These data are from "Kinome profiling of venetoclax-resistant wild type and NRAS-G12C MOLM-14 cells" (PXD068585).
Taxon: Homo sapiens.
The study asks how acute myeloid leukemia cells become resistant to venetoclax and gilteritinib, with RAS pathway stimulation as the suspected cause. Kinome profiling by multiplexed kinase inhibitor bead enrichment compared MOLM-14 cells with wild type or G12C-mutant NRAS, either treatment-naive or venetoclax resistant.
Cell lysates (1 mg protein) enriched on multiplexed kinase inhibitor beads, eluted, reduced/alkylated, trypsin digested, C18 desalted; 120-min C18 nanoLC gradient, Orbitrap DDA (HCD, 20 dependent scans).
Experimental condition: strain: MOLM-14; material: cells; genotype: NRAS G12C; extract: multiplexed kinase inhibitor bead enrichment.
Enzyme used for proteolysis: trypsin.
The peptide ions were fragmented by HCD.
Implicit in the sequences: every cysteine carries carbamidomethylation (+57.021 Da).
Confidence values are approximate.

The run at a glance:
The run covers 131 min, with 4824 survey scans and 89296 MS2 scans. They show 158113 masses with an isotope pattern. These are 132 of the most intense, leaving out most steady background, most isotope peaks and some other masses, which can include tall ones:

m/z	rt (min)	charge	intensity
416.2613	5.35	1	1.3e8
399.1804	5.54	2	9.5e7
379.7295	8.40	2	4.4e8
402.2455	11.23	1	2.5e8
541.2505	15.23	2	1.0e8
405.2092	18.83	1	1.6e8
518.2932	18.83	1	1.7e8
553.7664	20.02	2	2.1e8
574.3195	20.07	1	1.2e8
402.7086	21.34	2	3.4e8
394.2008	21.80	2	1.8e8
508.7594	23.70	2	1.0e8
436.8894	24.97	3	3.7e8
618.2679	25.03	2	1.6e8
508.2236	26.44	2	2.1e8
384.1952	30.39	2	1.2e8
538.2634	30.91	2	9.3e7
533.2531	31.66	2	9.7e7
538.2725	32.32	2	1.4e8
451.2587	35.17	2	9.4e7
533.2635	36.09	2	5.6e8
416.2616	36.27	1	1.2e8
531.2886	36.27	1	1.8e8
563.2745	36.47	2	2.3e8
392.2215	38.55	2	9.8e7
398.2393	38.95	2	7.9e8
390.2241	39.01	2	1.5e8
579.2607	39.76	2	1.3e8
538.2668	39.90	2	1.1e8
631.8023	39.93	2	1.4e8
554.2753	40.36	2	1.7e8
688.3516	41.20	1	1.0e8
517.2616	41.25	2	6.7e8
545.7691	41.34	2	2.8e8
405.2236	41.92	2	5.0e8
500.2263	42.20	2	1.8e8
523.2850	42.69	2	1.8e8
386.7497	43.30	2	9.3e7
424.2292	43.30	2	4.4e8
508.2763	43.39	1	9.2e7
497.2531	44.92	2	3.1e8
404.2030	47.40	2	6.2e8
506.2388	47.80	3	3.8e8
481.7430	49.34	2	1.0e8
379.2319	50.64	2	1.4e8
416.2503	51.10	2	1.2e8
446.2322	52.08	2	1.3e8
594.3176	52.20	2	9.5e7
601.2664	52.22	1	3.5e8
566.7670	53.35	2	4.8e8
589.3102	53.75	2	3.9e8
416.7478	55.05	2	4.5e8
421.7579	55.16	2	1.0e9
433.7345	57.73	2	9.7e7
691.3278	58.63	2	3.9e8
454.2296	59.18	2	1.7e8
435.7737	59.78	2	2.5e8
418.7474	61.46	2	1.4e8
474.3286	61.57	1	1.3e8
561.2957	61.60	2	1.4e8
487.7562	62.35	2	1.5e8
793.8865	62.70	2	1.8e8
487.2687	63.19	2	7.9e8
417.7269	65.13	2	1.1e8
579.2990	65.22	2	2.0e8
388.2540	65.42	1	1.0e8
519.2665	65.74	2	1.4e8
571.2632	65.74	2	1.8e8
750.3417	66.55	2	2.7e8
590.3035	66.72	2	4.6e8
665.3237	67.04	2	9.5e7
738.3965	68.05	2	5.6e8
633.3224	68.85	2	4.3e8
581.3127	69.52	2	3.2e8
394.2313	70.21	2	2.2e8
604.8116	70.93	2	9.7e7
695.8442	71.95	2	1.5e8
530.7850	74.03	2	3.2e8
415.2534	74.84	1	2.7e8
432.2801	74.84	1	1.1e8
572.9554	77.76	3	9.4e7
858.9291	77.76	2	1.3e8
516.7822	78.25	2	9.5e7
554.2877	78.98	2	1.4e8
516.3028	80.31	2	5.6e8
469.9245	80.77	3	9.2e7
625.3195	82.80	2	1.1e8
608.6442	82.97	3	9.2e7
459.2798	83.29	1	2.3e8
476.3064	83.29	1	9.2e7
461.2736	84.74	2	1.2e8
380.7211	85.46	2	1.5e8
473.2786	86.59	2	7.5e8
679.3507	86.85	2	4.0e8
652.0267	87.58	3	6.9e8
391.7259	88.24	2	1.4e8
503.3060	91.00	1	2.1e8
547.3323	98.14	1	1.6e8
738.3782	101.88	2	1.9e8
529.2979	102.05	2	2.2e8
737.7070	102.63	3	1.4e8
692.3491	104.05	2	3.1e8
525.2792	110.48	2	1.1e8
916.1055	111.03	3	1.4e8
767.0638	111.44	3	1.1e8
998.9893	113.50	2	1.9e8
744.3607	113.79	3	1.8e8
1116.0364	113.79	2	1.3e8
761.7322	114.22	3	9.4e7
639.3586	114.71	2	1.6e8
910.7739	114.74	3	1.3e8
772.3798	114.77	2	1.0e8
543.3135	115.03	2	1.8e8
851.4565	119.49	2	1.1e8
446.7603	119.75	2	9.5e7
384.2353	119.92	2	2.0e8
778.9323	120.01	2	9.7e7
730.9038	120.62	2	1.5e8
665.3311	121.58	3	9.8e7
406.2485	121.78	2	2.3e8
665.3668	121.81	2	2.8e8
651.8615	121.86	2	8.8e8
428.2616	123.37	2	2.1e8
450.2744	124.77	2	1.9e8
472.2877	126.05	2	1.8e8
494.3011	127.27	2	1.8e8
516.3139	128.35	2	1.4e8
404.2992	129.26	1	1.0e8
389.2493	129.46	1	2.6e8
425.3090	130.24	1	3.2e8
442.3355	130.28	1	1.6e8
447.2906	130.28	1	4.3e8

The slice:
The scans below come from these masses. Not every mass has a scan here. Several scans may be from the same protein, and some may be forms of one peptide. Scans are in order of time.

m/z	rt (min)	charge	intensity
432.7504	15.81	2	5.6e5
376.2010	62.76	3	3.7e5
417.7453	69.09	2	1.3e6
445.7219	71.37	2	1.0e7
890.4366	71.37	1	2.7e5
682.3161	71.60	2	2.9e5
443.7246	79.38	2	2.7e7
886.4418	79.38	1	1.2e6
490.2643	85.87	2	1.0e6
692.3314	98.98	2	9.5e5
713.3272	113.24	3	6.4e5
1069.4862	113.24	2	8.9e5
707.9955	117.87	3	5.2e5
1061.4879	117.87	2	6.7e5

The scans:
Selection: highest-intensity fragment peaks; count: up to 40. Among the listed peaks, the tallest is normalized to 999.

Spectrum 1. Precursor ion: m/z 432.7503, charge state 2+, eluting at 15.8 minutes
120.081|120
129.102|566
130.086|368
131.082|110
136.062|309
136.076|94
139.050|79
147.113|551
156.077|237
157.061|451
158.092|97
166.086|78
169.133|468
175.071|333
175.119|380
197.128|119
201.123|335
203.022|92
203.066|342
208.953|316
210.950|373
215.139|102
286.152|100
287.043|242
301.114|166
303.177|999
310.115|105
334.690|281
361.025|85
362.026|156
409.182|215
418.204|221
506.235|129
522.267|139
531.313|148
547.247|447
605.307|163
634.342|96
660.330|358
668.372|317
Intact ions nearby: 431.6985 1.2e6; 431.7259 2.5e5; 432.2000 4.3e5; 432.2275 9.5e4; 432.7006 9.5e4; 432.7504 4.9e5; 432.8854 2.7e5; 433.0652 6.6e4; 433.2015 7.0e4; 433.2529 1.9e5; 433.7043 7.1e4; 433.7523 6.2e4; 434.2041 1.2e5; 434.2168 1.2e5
Annotated peaks: 147.11: y1 +K; 531.31: y5; 668.37: y6 +H; 334.69: y6^2+; 197.13: b2 +PV; 506.24: b5 +HGD; 605.31: b6 +V; 129.10: y1-H2O; 130.09: y1-NH3; 169.13: a2; 310.12: int(HGD); 409.18: int(VHGD)
Best match: PVHGDVIK (confidence 99%)
Source protein: Tyrosine-protein kinase Lyn (LYN, P07948)

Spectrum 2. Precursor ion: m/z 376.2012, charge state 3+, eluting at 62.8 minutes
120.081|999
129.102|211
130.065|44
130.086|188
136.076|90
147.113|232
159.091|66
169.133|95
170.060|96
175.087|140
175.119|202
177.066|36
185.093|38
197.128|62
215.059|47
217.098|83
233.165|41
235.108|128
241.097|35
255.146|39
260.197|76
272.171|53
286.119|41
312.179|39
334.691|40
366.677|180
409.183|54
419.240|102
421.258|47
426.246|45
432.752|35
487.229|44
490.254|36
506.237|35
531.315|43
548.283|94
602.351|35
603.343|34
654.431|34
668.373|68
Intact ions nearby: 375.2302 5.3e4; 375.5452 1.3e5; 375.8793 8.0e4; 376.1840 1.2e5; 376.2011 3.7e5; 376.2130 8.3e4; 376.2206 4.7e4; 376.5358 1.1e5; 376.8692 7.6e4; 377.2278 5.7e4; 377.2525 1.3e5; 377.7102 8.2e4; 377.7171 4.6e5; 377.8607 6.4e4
Against scan 1, this peptide measures about 262.10 Da heavier. The peaks in common include that scan's y1, y5, y6 and y6^2+.
Annotated peaks: 147.11: y1 +K; 260.20: y2 +I; 531.32: y5 +GDV; 668.37: y6 +H; 334.69: y6^2+; 432.75: y8^2+ +PV; 129.10: y1-H2O; 130.09: y1-NH3; 235.11: a2; 169.13: int(PV-CO); 197.13: int(PV); 409.18: int(VHGD); 506.24: int(PVHGD); 120.08: imm F
Best match: FDPVHGDVIK (confidence 99%)
Source protein: Tyrosine-protein kinase Lyn (LYN, P07948)

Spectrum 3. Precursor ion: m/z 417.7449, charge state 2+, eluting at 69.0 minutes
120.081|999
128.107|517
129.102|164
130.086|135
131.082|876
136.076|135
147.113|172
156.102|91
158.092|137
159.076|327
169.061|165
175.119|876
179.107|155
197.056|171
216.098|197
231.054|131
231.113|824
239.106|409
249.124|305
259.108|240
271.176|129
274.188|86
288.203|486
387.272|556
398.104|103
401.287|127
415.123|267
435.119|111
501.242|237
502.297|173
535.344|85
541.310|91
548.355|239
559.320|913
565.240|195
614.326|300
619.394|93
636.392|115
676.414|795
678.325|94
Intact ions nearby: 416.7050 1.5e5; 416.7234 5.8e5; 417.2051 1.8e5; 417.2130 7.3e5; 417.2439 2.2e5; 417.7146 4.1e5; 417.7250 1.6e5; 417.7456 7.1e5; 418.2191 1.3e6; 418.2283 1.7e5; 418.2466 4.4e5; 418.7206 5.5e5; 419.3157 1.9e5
Annotated peaks: 175.12: y1 +R; 288.20: y2 +I; 401.29: y3 +L; 548.36: y4 +F; 619.39: y5 +A; 676.41: y6 +G; 159.08: b2 +SA; 216.10: b3 +G; 158.09: y1-NH3; 271.18: y2-NH3; 131.08: a2; 120.08: imm F
Best match: SAGAFLIR (confidence 99%)
Source protein: Tyrosine-protein kinase Lyn (LYN, P07948)

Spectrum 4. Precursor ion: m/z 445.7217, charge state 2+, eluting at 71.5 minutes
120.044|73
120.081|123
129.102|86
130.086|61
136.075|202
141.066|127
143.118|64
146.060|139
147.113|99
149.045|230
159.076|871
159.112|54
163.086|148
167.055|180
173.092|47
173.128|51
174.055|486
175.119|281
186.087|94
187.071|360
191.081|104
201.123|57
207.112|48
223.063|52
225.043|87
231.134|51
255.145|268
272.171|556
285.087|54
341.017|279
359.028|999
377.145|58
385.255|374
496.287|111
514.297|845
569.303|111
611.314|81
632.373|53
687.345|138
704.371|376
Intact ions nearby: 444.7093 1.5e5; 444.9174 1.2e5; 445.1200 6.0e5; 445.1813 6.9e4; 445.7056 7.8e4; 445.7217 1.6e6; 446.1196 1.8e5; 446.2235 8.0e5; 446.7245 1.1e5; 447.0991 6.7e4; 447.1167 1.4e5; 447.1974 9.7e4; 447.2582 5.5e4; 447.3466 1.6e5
Annotated peaks: 175.12: y1 +R; 272.17: y2 +P; 385.26: y3 +I; 514.30: y4 +E; 704.37: y5 +W(kyn); 187.07: b2 +DA; 377.15: b3 +W(kyn); 255.15: y2-NH3; 496.29: y4-H2O; 687.35: y5-NH3; 159.08: a2
Best match: DAW(kyn)EIPR (confidence 90%)
Source protein: Tyrosine-protein kinase Lyn (LYN, P07948) (or a close relative)

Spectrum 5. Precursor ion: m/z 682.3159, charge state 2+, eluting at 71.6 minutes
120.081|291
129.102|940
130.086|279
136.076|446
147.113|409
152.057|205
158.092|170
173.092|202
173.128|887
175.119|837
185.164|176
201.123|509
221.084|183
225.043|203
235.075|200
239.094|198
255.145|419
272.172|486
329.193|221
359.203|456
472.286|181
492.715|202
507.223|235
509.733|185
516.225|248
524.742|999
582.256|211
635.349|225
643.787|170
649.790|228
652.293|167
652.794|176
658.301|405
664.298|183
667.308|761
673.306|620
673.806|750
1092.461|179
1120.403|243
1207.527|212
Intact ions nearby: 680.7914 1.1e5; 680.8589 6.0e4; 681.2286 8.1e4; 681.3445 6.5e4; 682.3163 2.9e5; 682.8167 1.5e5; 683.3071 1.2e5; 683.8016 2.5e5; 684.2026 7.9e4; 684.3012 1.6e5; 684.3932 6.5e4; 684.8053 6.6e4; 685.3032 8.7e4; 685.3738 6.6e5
Annotated peaks: 175.12: y1 +R; 272.17: y2 +P; 359.20: y3 +S; 472.29: y4 +I; 635.35: y5 +Y; 582.26: y10^2+; 201.12: b2 +SL; 1092.46: b10; 158.09: y1-NH3; 255.15: y2-NH3; 173.13: a2; 673.31: prec-H2O^2+; 673.81: prec-NH3^2+; 136.08: imm Y
Best match: SLDNGGYYISPR with a sodium ion in place of a proton (+21.982 Da) (unlocalised) (confidence 90%)
Source protein: Tyrosine-protein kinase Lyn (LYN, P07948)

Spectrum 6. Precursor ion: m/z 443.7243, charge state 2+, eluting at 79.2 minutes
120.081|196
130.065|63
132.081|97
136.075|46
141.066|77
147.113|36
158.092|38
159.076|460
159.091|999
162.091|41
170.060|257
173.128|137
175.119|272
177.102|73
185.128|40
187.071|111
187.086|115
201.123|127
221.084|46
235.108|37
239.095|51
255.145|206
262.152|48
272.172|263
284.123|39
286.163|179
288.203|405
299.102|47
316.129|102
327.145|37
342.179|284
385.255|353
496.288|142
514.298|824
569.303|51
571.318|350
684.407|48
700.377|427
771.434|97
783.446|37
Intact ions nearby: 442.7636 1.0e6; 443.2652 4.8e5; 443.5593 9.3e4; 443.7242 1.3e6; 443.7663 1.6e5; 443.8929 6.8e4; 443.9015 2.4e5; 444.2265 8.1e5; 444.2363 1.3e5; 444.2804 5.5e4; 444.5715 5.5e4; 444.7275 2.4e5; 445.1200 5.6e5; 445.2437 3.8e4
Compared with scan 4, this peptide measures about 3.99 Da lighter. Recurring here: that scan's b2, y1, y2, y3 and y4. Shifted by that mass: that scan's y5 to 700.38.
Annotated peaks: 175.12: y1 +R; 272.17: y2 +P; 385.26: y3 +I; 514.30: y4 +E; 700.38: y5 +W; 187.07: b2 +DA; 158.09: y1-NH3; 255.15: y2-NH3; 496.29: y4-H2O; 342.18: y5-NH3^2+; 159.08: a2; 316.13: int(WE); 159.09: imm W
Best match: DAWEIPR (confidence 99%)
Source protein: Tyrosine-protein kinase Lyn (LYN, P07948) (or a close relative)

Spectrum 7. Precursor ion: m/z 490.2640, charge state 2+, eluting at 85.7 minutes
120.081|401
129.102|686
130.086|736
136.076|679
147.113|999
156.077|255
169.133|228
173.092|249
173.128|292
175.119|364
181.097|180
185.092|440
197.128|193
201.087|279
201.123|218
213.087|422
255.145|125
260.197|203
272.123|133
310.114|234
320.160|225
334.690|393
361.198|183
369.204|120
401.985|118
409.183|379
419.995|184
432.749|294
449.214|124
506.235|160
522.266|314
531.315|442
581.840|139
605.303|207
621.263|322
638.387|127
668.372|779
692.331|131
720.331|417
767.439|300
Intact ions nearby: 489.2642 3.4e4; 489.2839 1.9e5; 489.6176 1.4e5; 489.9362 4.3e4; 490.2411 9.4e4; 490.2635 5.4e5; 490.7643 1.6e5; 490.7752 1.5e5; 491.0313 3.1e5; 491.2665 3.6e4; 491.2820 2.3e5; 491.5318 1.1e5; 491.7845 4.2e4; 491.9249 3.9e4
Against scan 1, the neutral mass is about 115.03 Da heavier. The peaks in common include scan 1's y1, y5, y6 and y6^2+. Moved by the same mass: scan 1's b5 to 621.26 (b6 here), b6 to 720.33 (b7 here).
Annotated peaks: 147.11: y1 +K; 260.20: y2 +I; 531.32: y5 +GDV; 668.37: y6 +H; 334.69: y6^2+; 767.44: y7 +V; 432.75: y8^2+ +P; 213.09: b2 +DP; 449.21: b4 +VH; 506.24: b5 +G; 621.26: b6 +D; 720.33: b7 +V; 129.10: y1-H2O; 130.09: y1-NH3; 185.09: a2; 692.33: a7; 169.13: int(PV-CO); 197.13: int(PV); 272.12: int(GDV); 310.11: int(HGD); 409.18: int(VHGD); 605.30: int(PVHGDV)
Best match: DPVHGDVIK (confidence 99%)
Source protein: Tyrosine-protein kinase Lyn (LYN, P07948)

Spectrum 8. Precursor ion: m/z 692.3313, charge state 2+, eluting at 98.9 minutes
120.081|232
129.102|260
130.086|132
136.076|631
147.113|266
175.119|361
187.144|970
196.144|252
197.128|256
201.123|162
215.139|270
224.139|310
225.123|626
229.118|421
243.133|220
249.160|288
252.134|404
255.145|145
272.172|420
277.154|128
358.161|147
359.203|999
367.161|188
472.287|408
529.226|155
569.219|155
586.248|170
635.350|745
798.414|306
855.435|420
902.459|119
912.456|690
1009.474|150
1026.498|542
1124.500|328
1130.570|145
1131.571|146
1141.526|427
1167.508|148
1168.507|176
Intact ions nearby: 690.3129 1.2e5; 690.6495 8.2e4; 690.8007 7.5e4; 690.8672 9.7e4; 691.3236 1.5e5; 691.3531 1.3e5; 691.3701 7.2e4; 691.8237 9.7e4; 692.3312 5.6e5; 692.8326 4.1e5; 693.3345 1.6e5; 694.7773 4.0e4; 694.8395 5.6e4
Relative to scan 5, this peptide measures about 20.03 Da heavier. The peaks in common include scan 5's y1, y2, y3, y4 and y5.
Annotated peaks: 175.12: y1 +R; 272.17: y2 +P; 359.20: y3 +S; 472.29: y4 +I; 635.35: y5 +Y; 798.41: y6 +Y; 855.44: y7 +G; 912.46: y8 +G; 1026.50: y9 +N; 1141.53: y10 +D; 243.13: b2 +(ac)-SL; 358.16: b3 +D; 529.23: b5 +NG; 586.25: b6 +G; 255.15: y2-NH3; 1009.47: y9-NH3; 1124.50: y10-NH3; 225.12: b2-H2O; 569.22: b6-NH3; 215.14: a2; 201.12: int(IS); 229.12: int(LD); 249.16: int(YI-CO); 277.15: int(YI); 136.08: imm Y
Best match: (ac)-SLDNGGYYISPR (confidence 90%)
Source protein: Tyrosine-protein kinase Lyn (LYN, P07948)

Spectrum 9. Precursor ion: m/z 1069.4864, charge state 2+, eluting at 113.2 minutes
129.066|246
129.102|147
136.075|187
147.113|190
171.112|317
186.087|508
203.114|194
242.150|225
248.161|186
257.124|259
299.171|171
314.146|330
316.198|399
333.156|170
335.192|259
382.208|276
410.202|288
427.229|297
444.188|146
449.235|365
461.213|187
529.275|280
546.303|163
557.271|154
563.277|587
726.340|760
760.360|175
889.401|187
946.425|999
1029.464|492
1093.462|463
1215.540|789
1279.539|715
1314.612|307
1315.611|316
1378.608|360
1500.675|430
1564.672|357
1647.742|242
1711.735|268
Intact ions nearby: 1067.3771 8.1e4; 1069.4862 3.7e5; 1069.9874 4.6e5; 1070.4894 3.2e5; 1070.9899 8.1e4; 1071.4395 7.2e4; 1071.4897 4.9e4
Annotated peaks: 147.11: y1 +K; 248.16: y2 +T; 335.19: y3 +S; 449.24: y4 +N; 563.28: y5 +N; 726.34: y6 +Y; 889.40: y7 +Y; 946.43: y8 +G; 1093.46: y9 +M(ox); 1279.54: y10 +W; 1378.61: y11 +V; 1564.67: y13 +GE; 1711.74: y14 +F; 171.11: b2 +LG; 242.15: b3 +A; 299.17: b4 +G; 427.23: b5 +Q; 760.36: b8 +FGE; 129.10: y1-H2O; 1029.46: y9-CH4SO; 1215.54: y10-CH4SO; 1314.61: y11-CH4SO; 1500.68: y13-CH4SO; 1647.74: y14-CH4SO; 410.20: b5-NH3; 557.27: b6-NH3; 129.07: int(GA); 186.09: int(GQ); 257.12: int(AGQ); 314.15: int(GAGQ); 333.16: int(GQF); 136.08: imm Y; 1315.61: y11-CH4SO 13C
Best match: LGAGQFGEVWM(ox)GYYNNSTK (confidence 99%)
Source protein: Tyrosine-protein kinase Lyn (LYN, P07948)

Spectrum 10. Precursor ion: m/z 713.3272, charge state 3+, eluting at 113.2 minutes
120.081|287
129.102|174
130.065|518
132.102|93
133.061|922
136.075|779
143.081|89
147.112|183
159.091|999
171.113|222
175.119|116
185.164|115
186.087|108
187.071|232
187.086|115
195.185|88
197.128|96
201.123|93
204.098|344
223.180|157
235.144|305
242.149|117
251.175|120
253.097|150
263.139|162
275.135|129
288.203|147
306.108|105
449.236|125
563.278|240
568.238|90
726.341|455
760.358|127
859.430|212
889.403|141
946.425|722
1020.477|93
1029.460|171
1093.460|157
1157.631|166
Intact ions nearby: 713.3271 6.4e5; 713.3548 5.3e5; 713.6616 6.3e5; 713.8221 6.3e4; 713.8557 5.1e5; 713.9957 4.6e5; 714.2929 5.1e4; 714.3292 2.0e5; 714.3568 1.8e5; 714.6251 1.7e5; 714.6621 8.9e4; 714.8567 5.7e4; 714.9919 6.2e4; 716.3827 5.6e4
Same neutral mass as scan 9, at another charge and at about the same time. The peaks in common include that scan's b8, y1, y4, y5, y6, y7, y8 and y9.
Annotated peaks: 147.11: y1 +K; 449.24: y4 +NST; 563.28: y5 +N; 726.34: y6 +Y; 889.40: y7 +Y; 946.43: y8 +G; 1093.46: y9 +M(ox); 171.11: b2 +LG; 242.15: b3 +A; 760.36: b8; 859.43: b9 +V; 129.10: y1-H2O; 1029.46: y9-CH4SO; 186.09: int(GQ); 187.07: int(GE); 120.08: imm F; 136.08: imm Y; 159.09: imm W
Best match: LGAGQFGEVWM(ox)GYYNNSTK (confidence 99%)
Source protein: Tyrosine-protein kinase Lyn (LYN, P07948)

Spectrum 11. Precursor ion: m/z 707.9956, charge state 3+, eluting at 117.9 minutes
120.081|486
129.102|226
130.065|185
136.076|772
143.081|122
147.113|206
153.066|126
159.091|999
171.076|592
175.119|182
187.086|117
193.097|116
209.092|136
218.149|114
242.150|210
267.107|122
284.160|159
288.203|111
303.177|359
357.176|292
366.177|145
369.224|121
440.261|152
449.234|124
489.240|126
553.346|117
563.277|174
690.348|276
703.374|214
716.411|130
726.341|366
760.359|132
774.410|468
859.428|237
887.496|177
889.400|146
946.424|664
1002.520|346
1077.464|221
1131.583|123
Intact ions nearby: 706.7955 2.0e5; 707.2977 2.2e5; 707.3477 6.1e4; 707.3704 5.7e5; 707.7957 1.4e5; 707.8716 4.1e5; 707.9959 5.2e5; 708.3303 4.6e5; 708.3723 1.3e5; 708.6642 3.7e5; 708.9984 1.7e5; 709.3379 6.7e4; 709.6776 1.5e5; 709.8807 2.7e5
Against scan 9, this peptide measures about 15.99 Da lighter. Recurring here: that scan's b3, b8, y1, y4, y5, y6, y7 and y8. Shifted by that mass: scan 9's y9 to 1077.46.
Annotated peaks: 147.11: y1 +K; 449.23: y4 +NST; 563.28: y5 +N; 726.34: y6 +Y; 889.40: y7 +Y; 946.42: y8 +G; 1077.46: y9 +M; 242.15: b3 +LGA; 760.36: b8; 859.43: b9 +V; 129.10: y1-H2O; 159.09: y3-H2O^2+; 120.08: imm F; 136.08: imm Y
Best match: LGAGQFGEVWMGYYNNSTK (confidence 99%)
Source protein: Tyrosine-protein kinase Lyn (LYN, P07948)

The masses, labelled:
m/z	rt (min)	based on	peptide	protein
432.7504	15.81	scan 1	PVHGDVIK	LYN
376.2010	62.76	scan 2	FDPVHGDVIK	LYN
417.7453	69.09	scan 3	SAGAFLIR	LYN
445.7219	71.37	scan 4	DAW(kyn)EIPR	LYN (or a close relative)
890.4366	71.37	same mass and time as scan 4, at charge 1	DAW(kyn)EIPR	LYN (or a close relative)
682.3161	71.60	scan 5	SLDNGGYYISPR with a sodium ion in place of a proton (+21.982 Da) (unlocalised)	LYN
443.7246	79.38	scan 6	DAWEIPR	LYN (or a close relative)
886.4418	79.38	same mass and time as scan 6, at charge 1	DAWEIPR	LYN (or a close relative)
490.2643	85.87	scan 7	DPVHGDVIK	LYN
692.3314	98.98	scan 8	(ac)-SLDNGGYYISPR	LYN
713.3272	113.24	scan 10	LGAGQFGEVWM(ox)GYYNNSTK	LYN
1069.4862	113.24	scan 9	LGAGQFGEVWM(ox)GYYNNSTK	LYN
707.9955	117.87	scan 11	LGAGQFGEVWMGYYNNSTK	LYN
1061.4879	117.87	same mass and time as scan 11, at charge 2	LGAGQFGEVWMGYYNNSTK	LYN

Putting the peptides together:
- Scans 1, 2, 3, 4, 5, 6, 7, 8, 9, 10 and 11: 7 peptides of Tyrosine-protein kinase Lyn (LYN, P07948). These scans cover residues 149-156, 172-181, 187-198, 238-244 and 253-271 of its 512 residues. 1 of the peptides could also come from a close relative.